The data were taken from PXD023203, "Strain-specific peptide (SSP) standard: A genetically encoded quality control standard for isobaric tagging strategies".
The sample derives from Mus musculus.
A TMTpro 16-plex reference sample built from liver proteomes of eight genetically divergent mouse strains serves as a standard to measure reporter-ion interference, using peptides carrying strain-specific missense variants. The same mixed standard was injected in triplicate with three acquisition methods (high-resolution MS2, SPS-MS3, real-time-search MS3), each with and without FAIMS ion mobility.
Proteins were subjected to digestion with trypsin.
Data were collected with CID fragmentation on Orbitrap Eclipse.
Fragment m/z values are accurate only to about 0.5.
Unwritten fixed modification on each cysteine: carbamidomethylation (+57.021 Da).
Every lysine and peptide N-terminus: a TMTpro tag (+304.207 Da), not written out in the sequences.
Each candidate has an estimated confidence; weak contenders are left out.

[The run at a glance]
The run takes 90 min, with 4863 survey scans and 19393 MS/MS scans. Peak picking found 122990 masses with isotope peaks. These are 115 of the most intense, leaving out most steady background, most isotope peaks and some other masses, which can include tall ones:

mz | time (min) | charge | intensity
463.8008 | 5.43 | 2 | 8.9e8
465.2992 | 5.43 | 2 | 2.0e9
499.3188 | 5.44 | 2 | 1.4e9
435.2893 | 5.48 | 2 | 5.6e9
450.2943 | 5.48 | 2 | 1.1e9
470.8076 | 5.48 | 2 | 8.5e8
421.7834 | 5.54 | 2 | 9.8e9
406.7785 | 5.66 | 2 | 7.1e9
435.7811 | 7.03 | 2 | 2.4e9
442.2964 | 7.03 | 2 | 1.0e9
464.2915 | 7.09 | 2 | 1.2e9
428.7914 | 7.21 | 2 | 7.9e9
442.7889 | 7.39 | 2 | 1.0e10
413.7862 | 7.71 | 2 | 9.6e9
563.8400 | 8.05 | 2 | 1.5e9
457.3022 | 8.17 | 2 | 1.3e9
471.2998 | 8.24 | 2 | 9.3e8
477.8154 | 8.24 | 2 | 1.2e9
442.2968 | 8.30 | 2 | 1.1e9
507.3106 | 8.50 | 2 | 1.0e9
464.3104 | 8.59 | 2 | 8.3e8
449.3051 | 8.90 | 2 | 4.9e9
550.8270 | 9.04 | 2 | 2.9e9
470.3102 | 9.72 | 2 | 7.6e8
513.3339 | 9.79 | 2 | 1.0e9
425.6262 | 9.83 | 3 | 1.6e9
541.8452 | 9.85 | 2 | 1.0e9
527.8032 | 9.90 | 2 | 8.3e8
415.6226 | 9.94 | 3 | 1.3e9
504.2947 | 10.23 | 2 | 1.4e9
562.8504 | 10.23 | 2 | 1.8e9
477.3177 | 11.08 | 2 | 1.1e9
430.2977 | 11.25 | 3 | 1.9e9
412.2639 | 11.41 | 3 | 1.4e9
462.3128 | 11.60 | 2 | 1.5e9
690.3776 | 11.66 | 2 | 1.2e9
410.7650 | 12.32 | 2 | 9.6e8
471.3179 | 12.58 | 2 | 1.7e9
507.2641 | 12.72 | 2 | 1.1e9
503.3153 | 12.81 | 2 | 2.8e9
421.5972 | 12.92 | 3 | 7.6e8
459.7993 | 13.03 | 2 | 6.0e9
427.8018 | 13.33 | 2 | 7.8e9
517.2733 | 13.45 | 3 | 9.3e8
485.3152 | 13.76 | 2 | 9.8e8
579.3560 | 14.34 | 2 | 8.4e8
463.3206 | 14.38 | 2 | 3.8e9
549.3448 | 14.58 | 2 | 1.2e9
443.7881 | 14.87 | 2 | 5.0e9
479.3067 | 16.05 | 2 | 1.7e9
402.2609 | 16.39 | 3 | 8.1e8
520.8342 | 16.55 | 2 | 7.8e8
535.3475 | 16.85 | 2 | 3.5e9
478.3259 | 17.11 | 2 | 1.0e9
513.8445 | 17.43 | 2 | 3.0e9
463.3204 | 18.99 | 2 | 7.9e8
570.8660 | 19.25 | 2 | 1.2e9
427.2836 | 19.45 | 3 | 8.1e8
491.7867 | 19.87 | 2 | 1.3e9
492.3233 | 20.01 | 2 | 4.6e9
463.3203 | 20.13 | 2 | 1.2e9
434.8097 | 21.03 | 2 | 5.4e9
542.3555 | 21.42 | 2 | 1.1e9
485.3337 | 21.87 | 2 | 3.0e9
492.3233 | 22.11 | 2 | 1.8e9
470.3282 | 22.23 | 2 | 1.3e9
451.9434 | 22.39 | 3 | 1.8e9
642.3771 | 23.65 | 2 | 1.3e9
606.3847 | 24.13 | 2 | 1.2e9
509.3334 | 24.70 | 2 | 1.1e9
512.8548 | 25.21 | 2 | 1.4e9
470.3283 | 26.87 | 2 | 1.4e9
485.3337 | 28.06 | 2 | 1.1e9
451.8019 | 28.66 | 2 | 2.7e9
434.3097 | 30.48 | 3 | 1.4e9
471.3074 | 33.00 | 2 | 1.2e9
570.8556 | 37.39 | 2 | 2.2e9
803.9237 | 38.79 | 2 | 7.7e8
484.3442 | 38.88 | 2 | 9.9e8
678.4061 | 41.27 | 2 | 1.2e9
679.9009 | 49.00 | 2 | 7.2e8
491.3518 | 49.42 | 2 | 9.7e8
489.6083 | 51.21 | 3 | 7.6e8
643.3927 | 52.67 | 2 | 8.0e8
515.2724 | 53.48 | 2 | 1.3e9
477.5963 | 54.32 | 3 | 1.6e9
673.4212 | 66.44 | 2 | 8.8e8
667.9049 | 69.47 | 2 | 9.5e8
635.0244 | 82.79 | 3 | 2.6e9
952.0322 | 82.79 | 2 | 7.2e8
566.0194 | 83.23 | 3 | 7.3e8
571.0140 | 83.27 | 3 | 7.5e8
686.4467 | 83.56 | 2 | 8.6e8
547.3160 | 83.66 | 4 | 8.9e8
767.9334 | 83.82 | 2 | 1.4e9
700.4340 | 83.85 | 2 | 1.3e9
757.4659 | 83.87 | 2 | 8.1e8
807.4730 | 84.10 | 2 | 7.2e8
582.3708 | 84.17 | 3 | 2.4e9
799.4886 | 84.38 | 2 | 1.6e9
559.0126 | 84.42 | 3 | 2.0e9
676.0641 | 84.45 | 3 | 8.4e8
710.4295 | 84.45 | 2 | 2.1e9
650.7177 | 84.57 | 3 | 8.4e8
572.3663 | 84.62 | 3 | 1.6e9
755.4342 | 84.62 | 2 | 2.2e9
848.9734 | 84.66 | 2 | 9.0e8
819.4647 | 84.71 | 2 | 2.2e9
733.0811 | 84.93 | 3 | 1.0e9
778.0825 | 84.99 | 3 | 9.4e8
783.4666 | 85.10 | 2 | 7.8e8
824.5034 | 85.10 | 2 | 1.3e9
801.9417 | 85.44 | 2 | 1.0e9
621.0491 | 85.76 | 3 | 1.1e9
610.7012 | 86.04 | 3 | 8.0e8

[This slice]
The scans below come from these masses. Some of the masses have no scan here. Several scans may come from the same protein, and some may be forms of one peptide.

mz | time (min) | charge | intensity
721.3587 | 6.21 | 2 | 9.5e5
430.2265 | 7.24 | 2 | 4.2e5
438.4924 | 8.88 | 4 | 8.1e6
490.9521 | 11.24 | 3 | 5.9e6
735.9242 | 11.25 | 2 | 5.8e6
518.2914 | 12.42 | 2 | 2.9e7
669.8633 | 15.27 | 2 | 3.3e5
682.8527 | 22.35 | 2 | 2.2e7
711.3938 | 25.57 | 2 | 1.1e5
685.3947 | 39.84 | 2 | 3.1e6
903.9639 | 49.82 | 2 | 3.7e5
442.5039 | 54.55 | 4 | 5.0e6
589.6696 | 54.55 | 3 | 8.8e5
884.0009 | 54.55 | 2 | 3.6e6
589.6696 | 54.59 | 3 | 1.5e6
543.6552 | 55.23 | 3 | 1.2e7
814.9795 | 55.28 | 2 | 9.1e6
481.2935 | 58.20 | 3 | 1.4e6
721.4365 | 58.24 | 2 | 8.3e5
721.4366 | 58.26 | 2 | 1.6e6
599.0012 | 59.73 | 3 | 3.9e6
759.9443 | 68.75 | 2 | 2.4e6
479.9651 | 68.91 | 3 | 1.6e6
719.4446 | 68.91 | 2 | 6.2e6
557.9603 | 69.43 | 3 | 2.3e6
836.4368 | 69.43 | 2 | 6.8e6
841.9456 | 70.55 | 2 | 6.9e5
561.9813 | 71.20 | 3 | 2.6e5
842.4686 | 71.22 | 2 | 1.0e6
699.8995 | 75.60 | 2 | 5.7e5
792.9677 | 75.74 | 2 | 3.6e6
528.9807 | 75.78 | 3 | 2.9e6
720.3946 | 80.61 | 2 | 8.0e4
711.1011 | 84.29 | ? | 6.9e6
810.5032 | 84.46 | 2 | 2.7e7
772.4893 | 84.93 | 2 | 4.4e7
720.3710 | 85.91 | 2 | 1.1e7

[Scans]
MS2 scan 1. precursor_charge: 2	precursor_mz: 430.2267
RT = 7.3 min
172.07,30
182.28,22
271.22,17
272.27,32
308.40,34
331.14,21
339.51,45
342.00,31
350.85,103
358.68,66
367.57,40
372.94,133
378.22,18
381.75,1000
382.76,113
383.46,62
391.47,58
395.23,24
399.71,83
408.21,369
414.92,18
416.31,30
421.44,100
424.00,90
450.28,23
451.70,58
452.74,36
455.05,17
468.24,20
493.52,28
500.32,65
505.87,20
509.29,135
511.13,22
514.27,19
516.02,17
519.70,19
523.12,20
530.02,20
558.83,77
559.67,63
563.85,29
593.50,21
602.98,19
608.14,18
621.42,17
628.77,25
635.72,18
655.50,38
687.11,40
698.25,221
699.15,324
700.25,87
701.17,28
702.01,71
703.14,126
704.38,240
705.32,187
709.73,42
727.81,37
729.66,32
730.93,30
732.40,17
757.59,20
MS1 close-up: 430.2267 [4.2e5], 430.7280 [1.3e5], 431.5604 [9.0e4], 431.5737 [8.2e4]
Peptide: unidentified

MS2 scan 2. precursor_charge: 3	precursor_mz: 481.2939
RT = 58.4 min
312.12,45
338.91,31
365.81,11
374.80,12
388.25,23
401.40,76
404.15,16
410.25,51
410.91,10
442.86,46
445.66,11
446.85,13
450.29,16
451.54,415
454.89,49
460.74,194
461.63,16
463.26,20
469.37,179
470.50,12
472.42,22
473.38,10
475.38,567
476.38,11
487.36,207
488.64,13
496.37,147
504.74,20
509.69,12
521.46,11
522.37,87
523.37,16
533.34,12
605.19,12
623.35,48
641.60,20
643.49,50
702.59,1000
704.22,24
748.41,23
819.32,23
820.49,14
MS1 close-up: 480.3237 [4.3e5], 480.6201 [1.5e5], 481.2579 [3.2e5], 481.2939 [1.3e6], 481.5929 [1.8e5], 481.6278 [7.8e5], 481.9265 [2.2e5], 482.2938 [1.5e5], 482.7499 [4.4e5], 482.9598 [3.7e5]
Peptide: VWGTATAK
Posterior probability: 99%
Assignments: y2 at 522.37, y3 at 623.35, y3 2+ at 312.12, b4 at 748.41, b5 at 819.32, b5 2+ at 410.25, b6 2+ at 460.74, b7 2+ at 496.37, b5-H2O 2+ at 401.40, b7-H2O 2+ at 487.36, y1 or b6-H2O 2+ at 451.54, p-H2O 3+ at 475.38, y2 isotope at 523.37, b5 isotope at 820.49

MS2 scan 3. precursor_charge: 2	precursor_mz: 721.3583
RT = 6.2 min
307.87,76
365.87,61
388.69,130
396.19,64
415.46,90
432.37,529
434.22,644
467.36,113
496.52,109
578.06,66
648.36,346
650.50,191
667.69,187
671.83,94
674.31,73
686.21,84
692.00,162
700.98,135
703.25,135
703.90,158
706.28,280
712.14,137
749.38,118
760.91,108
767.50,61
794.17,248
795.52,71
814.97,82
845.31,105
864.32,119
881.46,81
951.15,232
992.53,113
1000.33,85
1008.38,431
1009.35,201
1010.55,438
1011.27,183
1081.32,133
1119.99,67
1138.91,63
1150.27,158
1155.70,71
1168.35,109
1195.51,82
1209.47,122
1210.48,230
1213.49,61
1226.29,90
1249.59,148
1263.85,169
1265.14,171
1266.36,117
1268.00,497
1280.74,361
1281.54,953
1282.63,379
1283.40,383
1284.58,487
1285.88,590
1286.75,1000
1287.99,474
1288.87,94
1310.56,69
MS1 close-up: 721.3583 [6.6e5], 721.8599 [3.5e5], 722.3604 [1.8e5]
Peptide: EGSSESEASVR
Posterior probability: 99%
Assignments: y4 at 432.37, y6 at 648.36, y8 at 864.32, y10 at 1008.38, b1 at 434.22, b3 at 578.06, b6 at 881.46, b7 at 1010.55, b8 at 1081.32, b9 at 1168.35, b7-H2O at 992.53, b10-H2O at 1249.59, y10 isotope at 1009.35

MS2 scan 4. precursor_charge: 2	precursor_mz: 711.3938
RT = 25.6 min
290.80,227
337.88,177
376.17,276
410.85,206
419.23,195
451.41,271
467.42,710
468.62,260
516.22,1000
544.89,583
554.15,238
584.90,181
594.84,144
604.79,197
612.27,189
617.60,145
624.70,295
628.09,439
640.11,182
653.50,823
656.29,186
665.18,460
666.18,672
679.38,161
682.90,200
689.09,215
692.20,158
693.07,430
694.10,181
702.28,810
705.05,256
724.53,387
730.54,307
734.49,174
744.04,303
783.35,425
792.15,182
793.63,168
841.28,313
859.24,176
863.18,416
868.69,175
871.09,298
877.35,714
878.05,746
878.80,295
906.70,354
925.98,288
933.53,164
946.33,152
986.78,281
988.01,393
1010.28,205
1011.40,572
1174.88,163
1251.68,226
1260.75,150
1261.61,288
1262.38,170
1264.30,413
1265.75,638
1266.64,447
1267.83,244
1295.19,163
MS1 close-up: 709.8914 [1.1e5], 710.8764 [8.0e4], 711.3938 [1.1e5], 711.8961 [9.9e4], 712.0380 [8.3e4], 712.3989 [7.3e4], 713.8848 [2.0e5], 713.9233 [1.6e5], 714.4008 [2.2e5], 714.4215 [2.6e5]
Peptide: unidentified

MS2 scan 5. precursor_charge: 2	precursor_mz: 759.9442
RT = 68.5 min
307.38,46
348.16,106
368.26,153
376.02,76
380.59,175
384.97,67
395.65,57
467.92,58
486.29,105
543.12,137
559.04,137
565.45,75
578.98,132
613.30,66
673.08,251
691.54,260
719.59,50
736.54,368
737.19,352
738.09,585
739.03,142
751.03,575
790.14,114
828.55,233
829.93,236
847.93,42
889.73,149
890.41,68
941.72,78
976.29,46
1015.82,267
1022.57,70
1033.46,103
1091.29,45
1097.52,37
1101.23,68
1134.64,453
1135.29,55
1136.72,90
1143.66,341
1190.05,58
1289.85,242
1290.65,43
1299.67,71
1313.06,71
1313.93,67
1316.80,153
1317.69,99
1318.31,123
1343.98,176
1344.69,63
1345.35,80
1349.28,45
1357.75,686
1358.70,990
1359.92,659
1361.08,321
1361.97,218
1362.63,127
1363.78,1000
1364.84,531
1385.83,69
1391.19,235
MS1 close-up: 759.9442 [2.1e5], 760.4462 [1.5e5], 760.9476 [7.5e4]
Peptide: AS[Formyl]SIVVSGTPIR
Posterior probability: 45%
Competing matches: ASS[Formyl]IVVSGTPIR, probability 45%
The fragments leave the site open.
Assignments (best match): y4 at 486.29, y8 at 828.55, y9 at 941.72, y11 at 1143.66, b4 at 691.54, b6 at 889.73, b9 at 1134.64, b11 at 1344.69, y3-NH3 at 368.26, y6-NH3 at 613.30, a1 at 348.16, a11 at 1316.80, p-H2O 2+ at 751.03

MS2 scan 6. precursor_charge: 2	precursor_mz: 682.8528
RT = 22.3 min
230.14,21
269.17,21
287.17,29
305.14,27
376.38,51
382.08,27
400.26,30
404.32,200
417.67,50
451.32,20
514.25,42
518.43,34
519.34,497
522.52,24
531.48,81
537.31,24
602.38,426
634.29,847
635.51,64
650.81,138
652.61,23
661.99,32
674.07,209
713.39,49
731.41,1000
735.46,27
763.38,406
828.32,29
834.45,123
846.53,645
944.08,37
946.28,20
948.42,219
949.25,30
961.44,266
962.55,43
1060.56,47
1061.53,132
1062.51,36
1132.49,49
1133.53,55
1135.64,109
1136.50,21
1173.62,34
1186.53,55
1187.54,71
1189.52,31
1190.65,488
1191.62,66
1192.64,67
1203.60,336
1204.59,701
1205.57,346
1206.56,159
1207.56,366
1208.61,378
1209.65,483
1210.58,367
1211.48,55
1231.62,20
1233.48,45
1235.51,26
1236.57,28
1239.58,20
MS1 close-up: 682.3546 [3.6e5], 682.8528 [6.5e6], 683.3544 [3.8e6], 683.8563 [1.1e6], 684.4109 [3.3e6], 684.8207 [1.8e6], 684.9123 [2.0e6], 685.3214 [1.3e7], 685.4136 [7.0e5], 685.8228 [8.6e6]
Peptide: VDDEANLER
Posterior probability: 99%
Assignments: y4 at 531.48, y5 at 602.38, y6 at 731.41, y7 at 846.53, y8 at 961.44, b1 at 404.32, b2 at 519.34, b3 at 634.29, b4 at 763.38, b5 at 834.45, b6 at 948.42, b7 at 1061.53, b8 at 1190.65, y2-NH3 at 287.17, y3-NH3 at 400.26, y4-NH3 at 514.25, y6-H2O at 713.39, y7-H2O at 828.32, b8-NH3 at 1173.62, a1 at 376.38, a4 at 735.46, p-H2O 2+ at 674.07, b6 isotope at 949.25, y8 isotope at 962.55, b7 isotope at 1062.51, b8 isotope at 1191.62

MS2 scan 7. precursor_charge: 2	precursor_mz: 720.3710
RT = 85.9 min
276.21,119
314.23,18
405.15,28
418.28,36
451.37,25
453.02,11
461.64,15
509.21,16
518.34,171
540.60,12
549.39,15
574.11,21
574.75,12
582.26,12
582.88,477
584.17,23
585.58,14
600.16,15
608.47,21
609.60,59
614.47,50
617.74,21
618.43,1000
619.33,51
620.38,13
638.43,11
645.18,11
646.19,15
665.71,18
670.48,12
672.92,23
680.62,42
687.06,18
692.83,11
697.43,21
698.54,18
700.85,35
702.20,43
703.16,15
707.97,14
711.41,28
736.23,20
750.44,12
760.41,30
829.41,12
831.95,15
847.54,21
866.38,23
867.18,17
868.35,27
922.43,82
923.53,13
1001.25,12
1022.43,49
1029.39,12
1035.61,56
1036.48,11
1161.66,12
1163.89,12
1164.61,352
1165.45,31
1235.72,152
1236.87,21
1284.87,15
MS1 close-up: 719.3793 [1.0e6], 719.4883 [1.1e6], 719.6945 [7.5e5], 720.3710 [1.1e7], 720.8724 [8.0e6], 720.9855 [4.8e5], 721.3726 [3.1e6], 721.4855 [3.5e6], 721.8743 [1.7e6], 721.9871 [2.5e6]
Peptide: LMMNQLEAW
Posterior probability: 99%
Assignments: y2 at 276.21, y3 at 405.15, y4 at 518.34, y6 at 760.41, y8 at 1022.43, b1 at 418.28, b5 at 922.43, b6 at 1035.61, b7 at 1164.61, b8 at 1235.72, p-H2O 2+ at 711.41, b5 isotope at 923.53, b6 isotope at 1036.48, b7 isotope at 1165.45, b8 isotope at 1236.87

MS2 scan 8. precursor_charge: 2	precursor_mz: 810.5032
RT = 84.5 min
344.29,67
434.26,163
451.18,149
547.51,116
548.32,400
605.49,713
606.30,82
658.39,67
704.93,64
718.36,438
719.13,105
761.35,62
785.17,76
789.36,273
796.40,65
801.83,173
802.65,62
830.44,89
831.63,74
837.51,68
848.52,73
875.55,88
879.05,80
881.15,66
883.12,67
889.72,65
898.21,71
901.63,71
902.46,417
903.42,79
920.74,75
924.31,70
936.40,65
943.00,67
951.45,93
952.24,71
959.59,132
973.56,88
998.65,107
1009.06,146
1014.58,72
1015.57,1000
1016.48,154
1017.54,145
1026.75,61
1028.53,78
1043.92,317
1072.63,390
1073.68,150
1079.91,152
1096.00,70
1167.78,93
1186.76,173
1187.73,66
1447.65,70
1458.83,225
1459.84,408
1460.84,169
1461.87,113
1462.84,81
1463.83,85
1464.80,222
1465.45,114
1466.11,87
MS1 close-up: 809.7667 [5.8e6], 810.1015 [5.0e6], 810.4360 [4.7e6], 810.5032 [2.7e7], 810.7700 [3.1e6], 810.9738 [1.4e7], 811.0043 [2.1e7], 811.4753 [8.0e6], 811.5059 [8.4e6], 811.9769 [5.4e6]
Peptide: ELNQLLGPK
Posterior probability: 99%
Assignments: y1 at 451.18, y2 at 548.32, y3 at 605.49, y4 at 718.36, y6 at 959.59, y7 at 1073.68, y8 at 1186.76, b1 at 434.26, b2 at 547.51, b4 at 789.36, b5 at 902.46, b6 at 1015.57, b7 at 1072.63, b6-NH3 at 998.65, a4 at 761.35, y3 isotope at 606.30, b5 isotope at 903.42, b6 isotope at 1016.48, y8 isotope at 1187.73

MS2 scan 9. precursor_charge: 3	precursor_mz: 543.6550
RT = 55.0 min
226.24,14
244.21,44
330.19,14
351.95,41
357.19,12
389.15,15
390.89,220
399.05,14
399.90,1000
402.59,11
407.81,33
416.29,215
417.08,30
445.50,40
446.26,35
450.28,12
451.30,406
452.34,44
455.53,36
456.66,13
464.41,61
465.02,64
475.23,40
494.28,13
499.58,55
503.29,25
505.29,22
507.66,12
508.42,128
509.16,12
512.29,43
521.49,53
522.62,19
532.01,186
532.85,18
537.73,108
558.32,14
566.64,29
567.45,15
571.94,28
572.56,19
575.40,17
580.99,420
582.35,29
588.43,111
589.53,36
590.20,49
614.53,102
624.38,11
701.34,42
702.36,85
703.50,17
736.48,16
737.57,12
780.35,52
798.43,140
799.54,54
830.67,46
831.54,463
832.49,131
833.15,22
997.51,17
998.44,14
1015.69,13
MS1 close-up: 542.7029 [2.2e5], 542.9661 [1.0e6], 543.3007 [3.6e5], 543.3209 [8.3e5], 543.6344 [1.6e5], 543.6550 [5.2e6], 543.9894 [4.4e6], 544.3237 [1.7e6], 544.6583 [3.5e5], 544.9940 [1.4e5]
Peptide: AVINEPSYK
Posterior probability: 99%
Assignments: y1 at 451.30, y2 at 614.53, y3 at 701.34, y4 at 798.43, y4 2+ at 399.90, y5 2+ at 464.41, y6 2+ at 521.49, b2 at 475.23, b3 at 588.43, b4 at 702.36, b4 2+ at 351.95, b5 at 831.54, b5 2+ at 416.29, b6 2+ at 465.02, b7 2+ at 508.42, y4-H2O 2+ at 390.89, y6-H2O 2+ at 512.29, b8-H2O 2+ at 580.99, p-H2O 3+ at 537.73, y1 isotope at 452.34, b3 isotope at 589.53, b4 isotope at 703.50, y4 isotope at 799.54, b5 isotope at 832.49

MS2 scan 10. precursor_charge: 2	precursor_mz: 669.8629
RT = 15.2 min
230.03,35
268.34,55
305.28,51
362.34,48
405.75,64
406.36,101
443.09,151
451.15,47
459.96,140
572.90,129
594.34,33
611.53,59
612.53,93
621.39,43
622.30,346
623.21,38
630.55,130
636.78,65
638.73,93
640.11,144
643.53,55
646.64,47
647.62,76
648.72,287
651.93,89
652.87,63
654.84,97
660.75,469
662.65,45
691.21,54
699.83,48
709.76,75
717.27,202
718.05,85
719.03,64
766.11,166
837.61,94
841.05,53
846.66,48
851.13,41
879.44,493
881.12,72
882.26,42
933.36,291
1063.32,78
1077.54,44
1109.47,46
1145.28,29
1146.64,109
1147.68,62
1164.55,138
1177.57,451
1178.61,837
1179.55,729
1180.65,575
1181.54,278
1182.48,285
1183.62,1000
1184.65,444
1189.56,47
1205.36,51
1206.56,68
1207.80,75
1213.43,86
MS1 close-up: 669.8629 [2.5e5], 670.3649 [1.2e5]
Peptide: TSESGLPSTR
Posterior probability: 99%
Assignments: y4 at 459.96, y6 at 630.55, y7 at 717.27, y9 at 933.36, b1 at 406.36, b3 at 622.30, b5 at 766.11, b6 at 879.44, b8 at 1063.32, b9 at 1164.55, y4-NH3 at 443.09, b4-H2O at 691.21, b9-H2O at 1146.64, a3 at 594.34, p-H2O 2+ at 660.75, b3 isotope at 623.21, b9-H2O isotope at 1147.68

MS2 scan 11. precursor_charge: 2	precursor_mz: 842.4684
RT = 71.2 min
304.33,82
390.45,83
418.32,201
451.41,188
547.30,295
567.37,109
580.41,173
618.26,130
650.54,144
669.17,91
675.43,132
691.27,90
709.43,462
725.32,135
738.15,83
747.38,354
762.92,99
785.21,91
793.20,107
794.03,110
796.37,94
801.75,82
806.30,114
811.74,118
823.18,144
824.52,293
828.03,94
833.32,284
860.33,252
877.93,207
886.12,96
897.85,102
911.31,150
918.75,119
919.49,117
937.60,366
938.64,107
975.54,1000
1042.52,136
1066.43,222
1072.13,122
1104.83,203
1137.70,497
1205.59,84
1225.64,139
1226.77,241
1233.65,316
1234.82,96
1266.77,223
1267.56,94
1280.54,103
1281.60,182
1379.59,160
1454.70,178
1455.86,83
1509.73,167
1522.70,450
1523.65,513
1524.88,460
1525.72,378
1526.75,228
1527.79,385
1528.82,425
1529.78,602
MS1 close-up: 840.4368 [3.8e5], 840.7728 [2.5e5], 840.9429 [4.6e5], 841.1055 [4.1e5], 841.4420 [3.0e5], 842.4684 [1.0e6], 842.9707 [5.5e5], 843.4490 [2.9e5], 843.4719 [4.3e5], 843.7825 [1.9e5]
Peptide: LEAELDEEK
Posterior probability: 99%
Assignments: y1 at 451.41, y2 at 580.41, y3 at 709.43, y4 at 824.52, y5 at 937.60, y6 at 1066.43, y7 at 1137.70, y8 at 1266.77, b1 at 418.32, b2 at 547.30, b3 at 618.26, b4 at 747.38, b6 at 975.54, b8 at 1233.65, y5-H2O at 919.49, a1 at 390.45, p-H2O 2+ at 833.32, y5 isotope at 938.64, b8 isotope at 1234.82

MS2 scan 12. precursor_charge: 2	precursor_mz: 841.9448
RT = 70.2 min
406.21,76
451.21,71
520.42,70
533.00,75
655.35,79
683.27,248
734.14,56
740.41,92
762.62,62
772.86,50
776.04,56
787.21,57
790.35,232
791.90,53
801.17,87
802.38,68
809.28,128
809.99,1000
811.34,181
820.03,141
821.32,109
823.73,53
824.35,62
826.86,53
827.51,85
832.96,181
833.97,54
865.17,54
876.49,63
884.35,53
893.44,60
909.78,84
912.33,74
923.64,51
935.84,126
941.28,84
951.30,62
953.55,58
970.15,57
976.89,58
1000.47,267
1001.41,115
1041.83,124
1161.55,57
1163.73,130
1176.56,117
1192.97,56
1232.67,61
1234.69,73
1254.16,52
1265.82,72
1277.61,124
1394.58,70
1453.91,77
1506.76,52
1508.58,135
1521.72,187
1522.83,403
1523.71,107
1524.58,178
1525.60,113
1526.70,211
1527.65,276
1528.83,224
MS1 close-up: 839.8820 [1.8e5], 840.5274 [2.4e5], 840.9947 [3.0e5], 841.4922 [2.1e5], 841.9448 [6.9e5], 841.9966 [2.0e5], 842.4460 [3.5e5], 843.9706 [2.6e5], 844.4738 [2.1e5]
Peptide: TNYPLPGEAFNR
Posterior probability: 99%
Assignments: y7 at 790.35, y9 at 1000.47, y10 at 1163.73, y11 at 1277.61, b1 at 406.21, b3 at 683.27, b5 at 893.44, b8 at 1176.56, b10 at 1394.58, b11 at 1508.58, b5-NH3 at 876.49, a3 at 655.35, p-H2O 2+ at 832.96, y9 isotope at 1001.41

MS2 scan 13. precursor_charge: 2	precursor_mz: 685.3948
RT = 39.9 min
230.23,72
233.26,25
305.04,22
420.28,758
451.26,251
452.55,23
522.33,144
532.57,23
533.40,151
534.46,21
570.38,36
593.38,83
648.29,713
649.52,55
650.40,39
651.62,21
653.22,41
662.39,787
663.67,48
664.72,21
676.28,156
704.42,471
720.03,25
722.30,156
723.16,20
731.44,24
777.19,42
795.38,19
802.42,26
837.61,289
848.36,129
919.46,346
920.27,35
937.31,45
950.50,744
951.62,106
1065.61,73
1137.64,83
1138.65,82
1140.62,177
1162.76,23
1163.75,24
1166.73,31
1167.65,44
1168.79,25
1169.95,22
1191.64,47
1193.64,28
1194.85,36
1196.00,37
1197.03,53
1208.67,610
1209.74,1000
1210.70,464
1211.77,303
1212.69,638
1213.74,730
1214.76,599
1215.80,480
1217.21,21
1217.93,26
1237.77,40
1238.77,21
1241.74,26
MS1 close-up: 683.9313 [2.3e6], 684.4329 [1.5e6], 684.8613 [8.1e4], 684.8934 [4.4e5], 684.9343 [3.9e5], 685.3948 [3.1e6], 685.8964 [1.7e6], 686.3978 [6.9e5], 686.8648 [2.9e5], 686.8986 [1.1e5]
Peptide: DIDT[Formyl]AAK
Posterior probability: 90%
Assignments: y1 at 451.26, y2 at 522.33, y3 at 593.38, y4 at 722.30, y5 at 837.61, y6 at 950.50, b1 at 420.28, b2 at 533.40, b3 at 648.29, b5 at 848.36, b6 at 919.46, p-H2O 2+ at 676.28, b2 isotope at 534.46, y4 isotope at 723.16, b6 isotope at 920.27, y6 isotope at 951.62

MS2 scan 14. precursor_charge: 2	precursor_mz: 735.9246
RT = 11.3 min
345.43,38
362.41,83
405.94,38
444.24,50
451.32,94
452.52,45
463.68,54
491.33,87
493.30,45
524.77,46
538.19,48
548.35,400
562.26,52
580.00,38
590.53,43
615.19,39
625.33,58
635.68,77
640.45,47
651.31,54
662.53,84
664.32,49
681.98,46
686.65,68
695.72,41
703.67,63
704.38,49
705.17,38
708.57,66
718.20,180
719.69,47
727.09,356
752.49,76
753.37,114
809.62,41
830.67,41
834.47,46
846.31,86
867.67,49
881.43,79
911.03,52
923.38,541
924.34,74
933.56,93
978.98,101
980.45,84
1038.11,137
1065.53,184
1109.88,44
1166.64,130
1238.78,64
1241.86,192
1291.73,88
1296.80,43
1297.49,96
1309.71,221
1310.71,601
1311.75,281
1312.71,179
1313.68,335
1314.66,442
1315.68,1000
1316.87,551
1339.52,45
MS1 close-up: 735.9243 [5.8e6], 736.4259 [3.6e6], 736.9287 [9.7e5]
Peptide: GEVQQSSK
Posterior probability: 90%
Assignments: y1 at 451.32, y2 at 538.19, y3 at 625.33, y4 at 753.37, y5 at 881.43, y6 at 980.45, b1 at 362.41, b2 at 491.33, b4 at 718.20, b5 at 846.31, b6 at 933.56, a3 at 562.26, p-H2O 2+ at 727.09

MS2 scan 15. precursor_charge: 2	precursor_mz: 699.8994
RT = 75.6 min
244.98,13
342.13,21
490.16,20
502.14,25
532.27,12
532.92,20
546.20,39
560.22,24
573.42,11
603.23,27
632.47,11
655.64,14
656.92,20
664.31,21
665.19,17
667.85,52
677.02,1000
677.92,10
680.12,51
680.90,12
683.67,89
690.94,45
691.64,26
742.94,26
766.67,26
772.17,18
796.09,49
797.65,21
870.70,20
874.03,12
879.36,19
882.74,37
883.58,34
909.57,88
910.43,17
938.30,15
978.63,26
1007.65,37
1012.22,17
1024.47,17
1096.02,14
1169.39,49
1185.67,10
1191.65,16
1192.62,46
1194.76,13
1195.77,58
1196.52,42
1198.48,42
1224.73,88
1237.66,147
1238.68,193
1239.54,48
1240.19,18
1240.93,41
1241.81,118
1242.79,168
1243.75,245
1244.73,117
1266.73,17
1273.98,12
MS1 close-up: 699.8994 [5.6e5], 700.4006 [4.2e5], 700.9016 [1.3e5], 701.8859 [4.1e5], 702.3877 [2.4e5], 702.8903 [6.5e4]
Peptide: SQYILS[Formyl]ISR
Posterior probability: 30%
Competing matches: SQYILSIS[Formyl]R, probability 5%; none of these, probability 65%
The fragments leave the site open.
Assignments (best match): y4 at 490.16, y5 at 603.23, b3 at 683.67, b5 at 909.57, b8 at 1224.73, b2-H2O at 502.14, p-H2O 2+ at 690.94, b5 isotope at 910.43

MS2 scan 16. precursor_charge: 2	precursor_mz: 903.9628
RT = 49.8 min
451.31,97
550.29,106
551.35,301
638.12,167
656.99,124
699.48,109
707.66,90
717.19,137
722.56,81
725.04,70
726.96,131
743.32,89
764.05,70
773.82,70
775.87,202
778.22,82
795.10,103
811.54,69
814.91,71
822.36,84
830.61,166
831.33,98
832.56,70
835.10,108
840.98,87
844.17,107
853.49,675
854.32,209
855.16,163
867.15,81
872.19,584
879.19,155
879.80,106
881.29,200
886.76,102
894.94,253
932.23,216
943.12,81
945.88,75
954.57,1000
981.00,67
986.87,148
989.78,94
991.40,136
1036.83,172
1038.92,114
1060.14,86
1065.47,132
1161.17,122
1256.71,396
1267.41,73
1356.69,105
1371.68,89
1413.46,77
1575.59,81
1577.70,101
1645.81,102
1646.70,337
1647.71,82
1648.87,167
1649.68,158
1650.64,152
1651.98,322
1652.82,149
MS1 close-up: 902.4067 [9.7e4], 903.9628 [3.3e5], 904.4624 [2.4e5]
Peptide: MDSSQPS[Formyl]GSFK
Posterior probability: 55%
Competing matches: MDSSQPSGS[Formyl]FK, probability 30%; none of these, probability 15%
The fragments leave the site open.
Assignments (best match): y1 at 451.31, y6 at 954.57, y9 at 1256.71, y10 at 1371.68, b2 at 551.35, b5 at 853.49, b7 at 1065.47, b10 at 1356.69, p-H2O 2+ at 894.94, b5 isotope at 854.32

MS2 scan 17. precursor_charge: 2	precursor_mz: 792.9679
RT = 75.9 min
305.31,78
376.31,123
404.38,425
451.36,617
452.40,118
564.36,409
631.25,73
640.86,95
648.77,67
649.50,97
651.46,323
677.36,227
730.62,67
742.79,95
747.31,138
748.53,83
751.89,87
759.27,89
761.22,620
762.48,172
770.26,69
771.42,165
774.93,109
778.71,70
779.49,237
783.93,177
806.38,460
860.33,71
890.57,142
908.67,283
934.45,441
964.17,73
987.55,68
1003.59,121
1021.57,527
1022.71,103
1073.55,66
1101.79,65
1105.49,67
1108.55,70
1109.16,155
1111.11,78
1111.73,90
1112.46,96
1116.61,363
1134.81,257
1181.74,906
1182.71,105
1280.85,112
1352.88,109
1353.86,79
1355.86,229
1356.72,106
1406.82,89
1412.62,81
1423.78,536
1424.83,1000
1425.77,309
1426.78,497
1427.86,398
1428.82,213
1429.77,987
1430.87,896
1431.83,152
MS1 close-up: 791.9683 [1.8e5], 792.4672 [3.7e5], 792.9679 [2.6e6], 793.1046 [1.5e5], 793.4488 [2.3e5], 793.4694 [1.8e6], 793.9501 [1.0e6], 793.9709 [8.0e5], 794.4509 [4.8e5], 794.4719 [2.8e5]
Peptide: VCLEQSLK
Posterior probability: 99%
Assignments: y1 at 451.36, y3 at 651.46, y4 at 779.49, y5 at 908.67, y7 at 1181.74, b1 at 404.38, b3 at 677.36, b4 at 806.38, b5 at 934.45, b7 at 1134.81, y4-NH3 at 762.48, y5-H2O at 890.57, b7-H2O at 1116.61, a1 at 376.31, a3 at 649.50, b2 or y2 at 564.36, b6-H2O or y6-H2O at 1003.59, y6 or b6 at 1021.57, p-H2O 2+ at 783.93, y1 isotope at 452.40, y7 isotope at 1182.71

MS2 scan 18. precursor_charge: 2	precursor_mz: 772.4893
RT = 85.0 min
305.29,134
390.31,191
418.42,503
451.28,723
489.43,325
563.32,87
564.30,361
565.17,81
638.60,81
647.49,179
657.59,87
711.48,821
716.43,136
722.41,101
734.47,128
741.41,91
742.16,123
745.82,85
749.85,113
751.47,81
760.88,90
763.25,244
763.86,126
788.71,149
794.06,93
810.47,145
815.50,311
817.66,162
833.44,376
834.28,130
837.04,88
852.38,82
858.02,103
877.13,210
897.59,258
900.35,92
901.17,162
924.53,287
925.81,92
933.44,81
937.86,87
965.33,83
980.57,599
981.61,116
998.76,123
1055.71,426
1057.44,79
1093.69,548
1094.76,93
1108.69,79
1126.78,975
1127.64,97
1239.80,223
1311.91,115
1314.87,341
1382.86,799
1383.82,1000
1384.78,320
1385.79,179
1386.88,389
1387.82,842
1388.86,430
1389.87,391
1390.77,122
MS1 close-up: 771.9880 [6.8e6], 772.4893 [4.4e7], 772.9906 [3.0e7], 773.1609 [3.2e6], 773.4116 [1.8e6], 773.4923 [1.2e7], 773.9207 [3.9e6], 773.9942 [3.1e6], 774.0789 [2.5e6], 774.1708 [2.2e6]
Peptide: LAGTSVFLK
Posterior probability: 99%
Assignments: y1 at 451.28, y2 at 564.30, y3 at 711.48, y4 at 810.47, y5 at 897.59, y6 at 998.76, y7 at 1055.71, y8 at 1126.78, b1 at 418.42, b2 at 489.43, b4 at 647.49, b5 at 734.47, b6 at 833.44, b7 at 980.57, b8 at 1093.69, y8-H2O at 1108.69, b5-H2O at 716.43, b6-H2O at 815.50, a1 at 390.31, y2 isotope at 565.17, b6 isotope at 834.28, b7 isotope at 981.61, b8 isotope at 1094.76, y8 isotope at 1127.64

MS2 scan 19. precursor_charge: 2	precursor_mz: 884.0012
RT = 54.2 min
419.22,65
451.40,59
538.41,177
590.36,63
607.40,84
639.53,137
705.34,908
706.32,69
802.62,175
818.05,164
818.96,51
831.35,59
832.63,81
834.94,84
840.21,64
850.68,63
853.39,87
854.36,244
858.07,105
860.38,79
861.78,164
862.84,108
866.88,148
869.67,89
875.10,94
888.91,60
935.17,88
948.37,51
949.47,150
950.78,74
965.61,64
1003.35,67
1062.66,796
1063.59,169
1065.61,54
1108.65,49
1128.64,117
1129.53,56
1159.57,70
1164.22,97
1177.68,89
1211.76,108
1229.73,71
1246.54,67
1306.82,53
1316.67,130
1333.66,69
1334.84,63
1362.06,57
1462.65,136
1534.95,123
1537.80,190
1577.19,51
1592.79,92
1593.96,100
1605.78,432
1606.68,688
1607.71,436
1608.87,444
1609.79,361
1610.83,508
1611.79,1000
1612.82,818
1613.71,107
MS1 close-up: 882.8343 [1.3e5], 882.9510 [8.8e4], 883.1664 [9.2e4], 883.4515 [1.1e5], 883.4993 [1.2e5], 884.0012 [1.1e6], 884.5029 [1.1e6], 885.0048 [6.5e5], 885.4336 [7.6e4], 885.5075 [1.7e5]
Peptide: REDIFYTSK
Posterior probability: 99%
Assignments: y1 at 451.40, y2 at 538.41, y3 at 639.53, y4 at 802.62, y5 at 949.47, y6 at 1062.66, y7 at 1177.68, y8 at 1306.82, b2 at 590.36, b3 at 705.34, b5 at 965.61, b6 at 1128.64, b7 at 1229.73, b8 at 1316.67, y7-H2O at 1159.57, b5-NH3 at 948.37, b7-H2O at 1211.76, p-H2O 2+ at 875.10, b3 isotope at 706.32, y6 isotope at 1063.59, b6 isotope at 1129.53

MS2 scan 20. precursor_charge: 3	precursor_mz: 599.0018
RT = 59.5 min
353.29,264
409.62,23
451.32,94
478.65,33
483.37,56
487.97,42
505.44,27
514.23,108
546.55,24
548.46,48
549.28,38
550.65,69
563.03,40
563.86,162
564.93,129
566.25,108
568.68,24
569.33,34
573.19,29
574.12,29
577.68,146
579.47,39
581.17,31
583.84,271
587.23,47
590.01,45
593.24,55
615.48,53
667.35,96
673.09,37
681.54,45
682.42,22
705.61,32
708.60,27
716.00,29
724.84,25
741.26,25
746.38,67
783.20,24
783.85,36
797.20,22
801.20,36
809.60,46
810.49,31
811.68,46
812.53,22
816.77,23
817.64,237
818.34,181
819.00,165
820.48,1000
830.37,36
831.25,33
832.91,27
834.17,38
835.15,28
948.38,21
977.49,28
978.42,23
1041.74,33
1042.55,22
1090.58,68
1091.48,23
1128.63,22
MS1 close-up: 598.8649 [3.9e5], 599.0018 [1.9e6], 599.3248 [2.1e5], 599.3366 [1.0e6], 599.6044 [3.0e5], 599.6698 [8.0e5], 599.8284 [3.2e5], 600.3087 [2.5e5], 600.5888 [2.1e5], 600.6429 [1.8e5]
Relative to scan 19, this peptide measures about 28.00 Da heavier. Recurring here: scan 19's b6 and y1. Moved by the same mass: that scan's y2 to 566.25, y3 to 667.35, y4 to 830.37, y5 to 977.49, y6 to 1090.58.
Peptide: REDIFYTS[Formyl]K
Posterior probability: 90%
Assignments: y1 at 451.32, y2 at 566.25, y3 at 667.35, y4 at 830.37, y5 at 977.49, y6 at 1090.58, b3 2+ at 353.29, b4 at 818.34, b6 at 1128.63, y6 isotope at 1091.48

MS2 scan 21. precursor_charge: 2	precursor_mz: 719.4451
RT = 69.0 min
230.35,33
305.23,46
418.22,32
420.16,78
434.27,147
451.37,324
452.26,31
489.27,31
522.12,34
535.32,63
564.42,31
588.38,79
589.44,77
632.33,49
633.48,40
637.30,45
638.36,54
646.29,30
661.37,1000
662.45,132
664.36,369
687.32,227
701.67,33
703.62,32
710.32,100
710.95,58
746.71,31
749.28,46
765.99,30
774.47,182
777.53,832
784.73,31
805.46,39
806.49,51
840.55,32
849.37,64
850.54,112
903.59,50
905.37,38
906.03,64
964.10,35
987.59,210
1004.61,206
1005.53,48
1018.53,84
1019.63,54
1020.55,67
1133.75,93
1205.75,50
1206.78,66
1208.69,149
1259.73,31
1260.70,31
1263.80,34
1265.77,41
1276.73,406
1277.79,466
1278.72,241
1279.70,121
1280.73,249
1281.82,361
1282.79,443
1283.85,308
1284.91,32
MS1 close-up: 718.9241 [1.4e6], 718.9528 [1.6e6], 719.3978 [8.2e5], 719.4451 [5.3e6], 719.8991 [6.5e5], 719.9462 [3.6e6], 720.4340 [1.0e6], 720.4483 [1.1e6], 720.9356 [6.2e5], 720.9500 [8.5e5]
Peptide: ETEIPLK
Posterior probability: 99%
Assignments: y1 at 451.37, y2 at 564.42, y3 at 661.37, y4 at 774.47, y5 at 903.59, y6 at 1004.61, b1 at 434.27, b2 at 535.32, b3 at 664.36, b4 at 777.53, b6 at 987.59, b3-H2O at 646.29, p-H2O 2+ at 710.32, y3 isotope at 662.45, y6 isotope at 1005.53

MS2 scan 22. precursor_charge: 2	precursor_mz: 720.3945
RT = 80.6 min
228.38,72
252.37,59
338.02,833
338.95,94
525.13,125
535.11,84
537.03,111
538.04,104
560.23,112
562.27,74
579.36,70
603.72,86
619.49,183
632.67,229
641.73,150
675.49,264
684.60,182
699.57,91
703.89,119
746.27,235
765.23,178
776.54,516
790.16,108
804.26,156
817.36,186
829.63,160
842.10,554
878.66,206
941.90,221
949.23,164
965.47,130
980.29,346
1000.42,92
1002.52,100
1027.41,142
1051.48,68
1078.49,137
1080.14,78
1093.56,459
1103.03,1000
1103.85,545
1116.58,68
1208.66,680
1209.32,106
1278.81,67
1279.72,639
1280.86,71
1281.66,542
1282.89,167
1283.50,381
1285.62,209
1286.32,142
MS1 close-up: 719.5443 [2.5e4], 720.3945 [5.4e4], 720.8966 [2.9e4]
Peptide: GEALAAYLDGR
Posterior probability: 99%
Assignments: y7 at 765.23, y9 at 949.23, y10 at 1078.49, b3 at 562.27, b4 at 675.49, b5 at 746.27, b6 at 817.36, b7 at 980.29, b8 at 1093.56, b9 at 1208.66

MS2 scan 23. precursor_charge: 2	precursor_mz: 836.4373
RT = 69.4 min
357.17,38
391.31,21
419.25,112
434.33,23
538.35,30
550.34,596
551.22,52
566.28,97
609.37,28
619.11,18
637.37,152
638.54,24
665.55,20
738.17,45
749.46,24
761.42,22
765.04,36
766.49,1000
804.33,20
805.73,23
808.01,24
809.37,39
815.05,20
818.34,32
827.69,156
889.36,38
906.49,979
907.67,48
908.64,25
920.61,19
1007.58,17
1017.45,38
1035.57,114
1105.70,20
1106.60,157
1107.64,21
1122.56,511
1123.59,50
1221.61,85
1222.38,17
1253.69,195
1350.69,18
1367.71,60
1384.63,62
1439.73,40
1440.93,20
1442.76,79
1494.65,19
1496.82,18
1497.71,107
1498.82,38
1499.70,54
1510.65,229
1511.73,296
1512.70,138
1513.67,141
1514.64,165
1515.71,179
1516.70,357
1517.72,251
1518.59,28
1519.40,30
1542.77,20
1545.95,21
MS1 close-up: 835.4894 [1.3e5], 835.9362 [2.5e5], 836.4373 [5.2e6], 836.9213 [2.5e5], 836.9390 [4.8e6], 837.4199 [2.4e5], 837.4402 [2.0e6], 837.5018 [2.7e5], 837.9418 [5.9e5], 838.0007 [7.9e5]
Peptide: NFAEPGSDVYLR
Posterior probability: 99%
Assignments: y4 at 550.34, y7 at 809.37, y8 at 906.49, y9 at 1035.57, y10 at 1106.60, y11 at 1253.69, b1 at 419.25, b2 at 566.28, b3 at 637.37, b4 at 766.49, b7 at 1007.58, b8 at 1122.56, b9 at 1221.61, b10 at 1384.63, b11 at 1497.71, y3-NH3 at 434.33, y8-NH3 at 889.36, y9-H2O at 1017.45, b4-NH3 at 749.46, b10-NH3 at 1367.71, a1 at 391.31, a2 at 538.35, a3 at 609.37, p-H2O 2+ at 827.69, y4 isotope at 551.22, b3 isotope at 638.54, y8 isotope at 907.67, y10 isotope at 1107.64, b8 isotope at 1123.59, b11 isotope at 1498.82

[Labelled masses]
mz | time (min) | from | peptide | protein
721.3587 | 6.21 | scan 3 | EGSSESEASVR | Cgn
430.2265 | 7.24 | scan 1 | unknown | -
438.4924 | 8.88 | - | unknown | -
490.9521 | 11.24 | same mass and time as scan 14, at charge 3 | GEVQQSSK | Cgn
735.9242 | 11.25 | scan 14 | GEVQQSSK | Cgn
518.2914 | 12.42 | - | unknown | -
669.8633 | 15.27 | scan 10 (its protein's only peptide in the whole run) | TSESGLPSTR | F11 (rests on one peptide)
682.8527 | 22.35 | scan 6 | VDDEANLER | Adh4
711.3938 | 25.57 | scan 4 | unknown | -
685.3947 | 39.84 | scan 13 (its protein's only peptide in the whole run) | DIDT[Formyl]AAK | Atp5mc1 (or a close relative) (rests on one peptide)
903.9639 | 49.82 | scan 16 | MDSSQPS[Formyl]GSFK (site uncertain) | Sds
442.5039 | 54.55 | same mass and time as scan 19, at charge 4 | REDIFYTSK | Akr1c6 (or a close relative)
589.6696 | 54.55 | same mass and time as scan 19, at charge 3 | REDIFYTSK | Akr1c6 (or a close relative)
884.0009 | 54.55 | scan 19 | REDIFYTSK | Akr1c6 (or a close relative)
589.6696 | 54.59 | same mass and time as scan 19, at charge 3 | REDIFYTSK | Akr1c6 (or a close relative)
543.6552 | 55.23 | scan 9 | AVINEPSYK | Ugt2a3
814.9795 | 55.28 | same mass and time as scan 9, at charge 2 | AVINEPSYK | Ugt2a3
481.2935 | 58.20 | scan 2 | VWGTATAK | Papss2
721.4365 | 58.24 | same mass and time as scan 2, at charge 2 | VWGTATAK | Papss2
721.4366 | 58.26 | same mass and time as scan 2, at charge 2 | VWGTATAK | Papss2
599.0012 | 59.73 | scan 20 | REDIFYTS[Formyl]K | Akr1c6 (or a close relative)
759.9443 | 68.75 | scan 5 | AS[Formyl]SIVVSGTPIR (site uncertain) | Fah
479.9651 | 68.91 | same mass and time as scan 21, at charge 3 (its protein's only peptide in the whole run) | ETEIPLK | Cyp3a13 (rests on one peptide)
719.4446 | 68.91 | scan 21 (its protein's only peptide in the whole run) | ETEIPLK | Cyp3a13 (rests on one peptide)
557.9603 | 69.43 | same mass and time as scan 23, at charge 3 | NFAEPGSDVYLR | Agl
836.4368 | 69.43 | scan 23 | NFAEPGSDVYLR | Agl
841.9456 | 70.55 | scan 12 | TNYPLPGEAFNR | Agl
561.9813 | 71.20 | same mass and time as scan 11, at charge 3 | LEAELDEEK | Cgn
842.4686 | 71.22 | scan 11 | LEAELDEEK | Cgn
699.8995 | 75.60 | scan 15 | SQYILS[Formyl]ISR (only a guess) | Kmo, if the peptide is right
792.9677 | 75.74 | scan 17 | VCLEQSLK | Akr1c6
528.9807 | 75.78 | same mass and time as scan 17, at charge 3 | VCLEQSLK | Akr1c6
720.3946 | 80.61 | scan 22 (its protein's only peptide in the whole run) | GEALAAYLDGR | Rasip1 (rests on one peptide)
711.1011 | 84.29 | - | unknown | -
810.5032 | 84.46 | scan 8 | ELNQLLGPK | Acy3
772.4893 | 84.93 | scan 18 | LAGTSVFLK | Sds
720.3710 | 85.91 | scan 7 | LMMNQLEAW | Slc25a15

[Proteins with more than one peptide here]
- Scans 3, 11 and 14: 3 peptides of Cingulin (Cgn, P59242). These scans cover residues 312-322, 403-410 and 962-970 of its 1191 residues.
- Scans 12 and 23: 2 peptides of Glycogen debranching enzyme (Agl, F8VPN4). These scans cover residues 48-59 and 470-481 of its 1532 residues.
- Scans 16 and 18: 2 peptides of L-serine dehydratase/L-threonine deaminase (Sds, Q8VBT2). These scans cover residues 22-41 of its 327 residues.
- Scans 17, 19 and 20: 2 peptides of Estradiol 17 beta-dehydrogenase 5 (Akr1c6, P70694). These scans cover residues 76-84 and 97-104 of its 323 residues. 1 of the peptides could also come from a close relative.